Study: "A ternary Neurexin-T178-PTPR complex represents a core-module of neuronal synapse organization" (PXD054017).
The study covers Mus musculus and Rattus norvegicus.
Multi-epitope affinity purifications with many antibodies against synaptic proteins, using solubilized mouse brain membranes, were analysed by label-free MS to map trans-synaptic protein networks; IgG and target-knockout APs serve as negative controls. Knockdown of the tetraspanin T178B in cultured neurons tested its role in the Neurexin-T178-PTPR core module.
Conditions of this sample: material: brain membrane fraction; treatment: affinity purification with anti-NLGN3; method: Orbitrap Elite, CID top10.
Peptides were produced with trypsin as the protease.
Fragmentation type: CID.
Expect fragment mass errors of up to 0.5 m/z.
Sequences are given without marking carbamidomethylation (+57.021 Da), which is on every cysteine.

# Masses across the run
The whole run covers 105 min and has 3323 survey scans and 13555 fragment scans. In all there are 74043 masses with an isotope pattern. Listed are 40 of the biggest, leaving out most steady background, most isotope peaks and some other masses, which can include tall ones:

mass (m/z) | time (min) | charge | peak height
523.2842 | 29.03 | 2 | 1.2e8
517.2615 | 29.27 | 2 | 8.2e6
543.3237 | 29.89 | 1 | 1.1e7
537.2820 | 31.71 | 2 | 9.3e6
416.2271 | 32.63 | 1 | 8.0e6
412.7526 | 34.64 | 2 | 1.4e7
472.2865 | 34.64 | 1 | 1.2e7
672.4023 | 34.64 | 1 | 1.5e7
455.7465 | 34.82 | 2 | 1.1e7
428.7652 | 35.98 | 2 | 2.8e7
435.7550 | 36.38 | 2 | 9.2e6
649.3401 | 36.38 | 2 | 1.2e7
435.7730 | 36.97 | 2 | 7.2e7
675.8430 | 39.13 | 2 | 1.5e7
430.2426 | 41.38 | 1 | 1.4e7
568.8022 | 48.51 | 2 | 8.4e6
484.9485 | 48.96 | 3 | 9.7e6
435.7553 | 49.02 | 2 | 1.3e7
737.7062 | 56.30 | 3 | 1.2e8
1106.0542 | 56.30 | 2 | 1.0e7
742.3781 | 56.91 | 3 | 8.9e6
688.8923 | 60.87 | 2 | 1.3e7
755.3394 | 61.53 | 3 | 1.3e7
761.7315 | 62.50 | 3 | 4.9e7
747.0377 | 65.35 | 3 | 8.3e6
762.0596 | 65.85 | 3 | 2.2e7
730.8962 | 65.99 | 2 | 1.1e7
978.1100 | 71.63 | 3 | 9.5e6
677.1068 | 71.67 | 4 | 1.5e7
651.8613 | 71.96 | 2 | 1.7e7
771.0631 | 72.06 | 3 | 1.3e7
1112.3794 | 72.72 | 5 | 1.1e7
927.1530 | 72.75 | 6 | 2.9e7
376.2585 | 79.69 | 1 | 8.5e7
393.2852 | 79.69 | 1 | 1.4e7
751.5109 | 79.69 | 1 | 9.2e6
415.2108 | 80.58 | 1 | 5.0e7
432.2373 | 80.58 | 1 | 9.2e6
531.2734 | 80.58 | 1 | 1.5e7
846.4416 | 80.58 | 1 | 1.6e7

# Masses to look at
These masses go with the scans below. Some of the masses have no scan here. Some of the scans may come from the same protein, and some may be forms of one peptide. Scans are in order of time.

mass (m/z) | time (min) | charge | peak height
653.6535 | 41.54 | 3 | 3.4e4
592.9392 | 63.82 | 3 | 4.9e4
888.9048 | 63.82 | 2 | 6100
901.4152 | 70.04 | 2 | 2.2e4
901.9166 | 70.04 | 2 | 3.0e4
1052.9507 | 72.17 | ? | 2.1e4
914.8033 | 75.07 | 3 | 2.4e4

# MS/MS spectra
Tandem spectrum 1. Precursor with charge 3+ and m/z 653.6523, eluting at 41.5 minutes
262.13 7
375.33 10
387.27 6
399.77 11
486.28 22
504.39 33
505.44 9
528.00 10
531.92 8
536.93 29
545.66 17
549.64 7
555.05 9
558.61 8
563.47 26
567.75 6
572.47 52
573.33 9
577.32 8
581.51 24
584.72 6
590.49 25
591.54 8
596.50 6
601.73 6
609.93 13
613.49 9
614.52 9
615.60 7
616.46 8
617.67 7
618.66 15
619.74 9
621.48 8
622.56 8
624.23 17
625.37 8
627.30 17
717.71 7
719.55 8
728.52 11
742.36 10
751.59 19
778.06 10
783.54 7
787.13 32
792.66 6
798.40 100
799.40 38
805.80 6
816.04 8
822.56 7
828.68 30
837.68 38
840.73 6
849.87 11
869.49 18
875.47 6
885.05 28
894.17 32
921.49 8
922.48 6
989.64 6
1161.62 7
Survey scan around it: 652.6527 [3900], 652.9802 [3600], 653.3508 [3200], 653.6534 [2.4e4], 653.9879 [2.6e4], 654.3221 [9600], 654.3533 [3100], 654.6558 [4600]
Matches:
1. ATLTADKSSNTAYMELSR (prob. 0.99)
From: Ig-like domain-containing protein (A0ABK0LPY2, Rattus norvegicus)
Fragment ions:
* 262.13 = y2
* 375.33 = y3
* 504.39 = y4
* 798.40 = y6
* 399.77 = y6 2+
* 869.49 = y7
* 751.59 = y13 2+
* 787.13 = y14 2+
* 837.68 = y15 2+
* 894.17 = y16 2+
* 596.50 = y16 3+
* 387.27 = b4
* 875.47 = b9
* 989.64 = b10
* 1161.62 = b12
* 581.51 = b12 2+
* 728.52 = b14 2+
* 849.87 = b16 2+
* 577.32 = y10-H2O 2+
* 778.06 = y14-H2O 2+
* 828.68 = y15-H2O 2+
* 536.93 = b11-H2O 2+
* 572.47 = b12-H2O 2+
* 719.55 = b14-H2O 2+
* 505.44 = y4 isotope
* 799.40 = y6 isotope

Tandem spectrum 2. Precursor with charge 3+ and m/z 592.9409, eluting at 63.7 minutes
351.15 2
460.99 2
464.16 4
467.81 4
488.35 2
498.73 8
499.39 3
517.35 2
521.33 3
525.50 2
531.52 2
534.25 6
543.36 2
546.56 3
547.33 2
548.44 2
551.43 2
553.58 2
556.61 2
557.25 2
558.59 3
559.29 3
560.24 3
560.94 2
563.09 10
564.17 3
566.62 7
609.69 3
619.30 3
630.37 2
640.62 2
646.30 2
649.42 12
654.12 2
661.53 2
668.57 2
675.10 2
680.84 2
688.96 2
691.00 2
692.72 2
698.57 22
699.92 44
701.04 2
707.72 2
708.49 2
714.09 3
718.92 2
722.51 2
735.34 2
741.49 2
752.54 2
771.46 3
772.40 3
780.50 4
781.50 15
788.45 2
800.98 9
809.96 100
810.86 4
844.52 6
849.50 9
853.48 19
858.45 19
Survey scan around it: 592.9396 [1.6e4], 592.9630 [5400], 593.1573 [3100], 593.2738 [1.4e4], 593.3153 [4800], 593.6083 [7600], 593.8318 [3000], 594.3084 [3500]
Matches:
1. ASGYTFTDYAMHWVK (prob. 0.95)
From: Ig-like domain-containing protein (A0ABK0LPY2, Rattus norvegicus)
Fragment ions:
* 771.46 = y6
* 649.42 = y10 2+
* 699.92 = y11 2+
* 781.50 = y12 2+
* 809.96 = y13 2+
* 853.48 = y14 2+
* 800.98 = y13-H2O 2+

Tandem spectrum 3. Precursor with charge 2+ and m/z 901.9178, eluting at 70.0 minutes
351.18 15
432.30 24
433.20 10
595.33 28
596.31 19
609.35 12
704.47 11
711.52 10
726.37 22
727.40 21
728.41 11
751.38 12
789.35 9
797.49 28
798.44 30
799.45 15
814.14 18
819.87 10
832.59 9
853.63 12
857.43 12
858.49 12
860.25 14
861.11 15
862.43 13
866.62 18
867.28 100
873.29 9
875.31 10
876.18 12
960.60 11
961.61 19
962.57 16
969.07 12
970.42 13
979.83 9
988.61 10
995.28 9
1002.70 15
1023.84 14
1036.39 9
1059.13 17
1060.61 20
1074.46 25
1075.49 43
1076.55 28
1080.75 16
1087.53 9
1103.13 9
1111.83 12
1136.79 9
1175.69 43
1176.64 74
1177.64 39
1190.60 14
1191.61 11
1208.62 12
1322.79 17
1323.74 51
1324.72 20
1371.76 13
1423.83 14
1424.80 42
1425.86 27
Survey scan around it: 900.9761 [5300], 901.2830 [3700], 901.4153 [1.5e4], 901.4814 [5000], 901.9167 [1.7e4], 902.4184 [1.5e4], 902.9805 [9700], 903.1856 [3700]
Matches:
1. ASGYTFTNYAMYWVK selected as M+1 (prob. 0.85)
2. ASGYTFTN[+0.9840]YAMYWVK (prob. 0.15)
From: a variant or close relative of Ig-like domain-containing protein (A0ABK0LPY2, Rattus norvegicus)
Fragment ions (first sequence):
* 432.30 = y3
* 595.33 = y4
* 726.37 = y5
* 797.49 = y6
* 960.60 = y7
* 1074.46 = y8
* 1175.69 = y9
* 1322.79 = y10
* 1423.83 = y11
* 609.35 = b6-H2O
* 1190.60 = b11-NH3
* 351.18 = a4
* 1191.61 = b11-NH3 isotope

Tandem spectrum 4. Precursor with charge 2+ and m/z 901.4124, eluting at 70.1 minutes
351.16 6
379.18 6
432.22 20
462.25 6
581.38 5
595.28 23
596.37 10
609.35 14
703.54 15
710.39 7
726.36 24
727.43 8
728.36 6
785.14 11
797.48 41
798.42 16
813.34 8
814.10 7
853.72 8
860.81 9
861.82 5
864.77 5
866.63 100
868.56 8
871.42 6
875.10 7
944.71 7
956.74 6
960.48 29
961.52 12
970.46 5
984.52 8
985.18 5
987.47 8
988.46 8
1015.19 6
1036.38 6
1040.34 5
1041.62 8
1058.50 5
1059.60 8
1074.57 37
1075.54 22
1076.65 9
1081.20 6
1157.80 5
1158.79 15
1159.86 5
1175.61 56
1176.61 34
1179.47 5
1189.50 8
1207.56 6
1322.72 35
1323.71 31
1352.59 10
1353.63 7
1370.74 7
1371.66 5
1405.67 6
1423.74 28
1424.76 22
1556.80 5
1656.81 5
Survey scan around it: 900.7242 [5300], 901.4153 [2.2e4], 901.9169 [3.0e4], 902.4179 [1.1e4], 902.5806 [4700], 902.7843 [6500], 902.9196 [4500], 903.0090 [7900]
Matches:
1. ASGYTFTNYAMYWVK (prob. 0.99)
From: a variant or close relative of Ig-like domain-containing protein (A0ABK0LPY2, Rattus norvegicus)
Fragment ions:
* 432.22 = y3
* 595.28 = y4
* 726.36 = y5
* 797.48 = y6
* 960.48 = y7
* 1074.57 = y8
* 1175.61 = y9
* 1322.72 = y10
* 1423.74 = y11
* 379.18 = b4
* 728.36 = b7
* 1207.56 = b11
* 1370.74 = b12
* 1556.80 = b13
* 1405.67 = y11-H2O
* 703.54 = y11-H2O 2+
* 785.14 = y12-H2O 2+
* 462.25 = b5-H2O
* 609.35 = b6-H2O
* 710.39 = b7-H2O
* 987.47 = b9-H2O
* 988.46 = b9-NH3
* 1058.50 = b10-H2O
* 1059.60 = b10-NH3
* 1189.50 = b11-H2O
* 1352.59 = b12-H2O
* 351.16 = a4
* 1179.47 = a11
* 596.37 = y4 isotope
* 727.43 = y5 isotope
* 798.42 = y6 isotope
* 961.52 = y7 isotope
* 1075.54 = y8 isotope
* 1176.61 = y9 isotope
* 1323.71 = y10 isotope
* 1371.66 = b12 isotope
* 1424.76 = y11 isotope

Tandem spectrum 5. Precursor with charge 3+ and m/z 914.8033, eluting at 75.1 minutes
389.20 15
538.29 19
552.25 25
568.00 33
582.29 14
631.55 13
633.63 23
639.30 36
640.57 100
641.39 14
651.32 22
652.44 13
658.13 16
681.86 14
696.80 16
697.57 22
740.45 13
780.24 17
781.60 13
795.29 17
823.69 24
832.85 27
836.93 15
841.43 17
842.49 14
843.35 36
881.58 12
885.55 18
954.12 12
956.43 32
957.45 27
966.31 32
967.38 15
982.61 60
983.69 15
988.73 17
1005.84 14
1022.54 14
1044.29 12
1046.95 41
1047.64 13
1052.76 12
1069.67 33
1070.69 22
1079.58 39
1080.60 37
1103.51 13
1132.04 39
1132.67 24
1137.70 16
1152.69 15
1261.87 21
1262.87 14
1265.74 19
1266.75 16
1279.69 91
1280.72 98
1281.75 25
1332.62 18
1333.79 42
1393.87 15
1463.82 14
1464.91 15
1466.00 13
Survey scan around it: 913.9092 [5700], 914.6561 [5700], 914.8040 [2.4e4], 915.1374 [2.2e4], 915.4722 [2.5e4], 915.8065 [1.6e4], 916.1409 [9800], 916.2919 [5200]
Matches:
1. [-17.0265]-QSPGQGLEWIGTIIPLIDTTSYNQK (prob. 0.99)
From: Ig-like domain-containing protein (A0ABK0LPY2, Rattus norvegicus)
Fragment ions:
* 389.20 = y3
* 552.25 = y4
* 639.30 = y5
* 740.45 = y6
* 841.43 = y7
* 956.43 = y8
* 1069.67 = y9
* 1279.69 = y11
* 640.57 = y11 2+
* 696.80 = y12 2+
* 1046.95 = y18 2+
* 1132.04 = y20 2+
* 538.29 = b6
* 651.32 = b7
* 966.31 = b9
* 1079.58 = b10
* 1463.82 = b14
* 1052.76 = b20 2+
* 1332.62 = b13-H2O
* 967.38 = b9 isotope
* 1070.69 = y9 isotope
* 1464.91 = b14 isotope

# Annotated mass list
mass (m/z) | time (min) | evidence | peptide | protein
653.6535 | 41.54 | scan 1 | ATLTADKSSNTAYMELSR | Ig-like domain-containing protein (A0ABK0LPY2)
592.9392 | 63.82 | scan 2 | ASGYTFTDYAMHWVK | Ig-like domain-containing protein (A0ABK0LPY2)
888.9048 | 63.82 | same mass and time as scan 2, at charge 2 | ASGYTFTDYAMHWVK | Ig-like domain-containing protein (A0ABK0LPY2)
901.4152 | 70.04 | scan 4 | ASGYTFTNYAMYWVK | a variant or close relative of Ig-like domain-containing protein (A0ABK0LPY2)
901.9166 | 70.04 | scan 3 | ASGYTFTNYAMYWVK selected as M+1 | a variant or close relative of Ig-like domain-containing protein (A0ABK0LPY2)
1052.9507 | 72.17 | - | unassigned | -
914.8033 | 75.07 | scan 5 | [-17.0265]-QSPGQGLEWIGTIIPLIDTTSYNQK | Ig-like domain-containing protein (A0ABK0LPY2)

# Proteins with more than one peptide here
- Scans 1, 2, 3, 4 and 5: 4 peptides of Ig-like domain-containing protein (A0ABK0LPY2, Rattus norvegicus) or of its close relatives.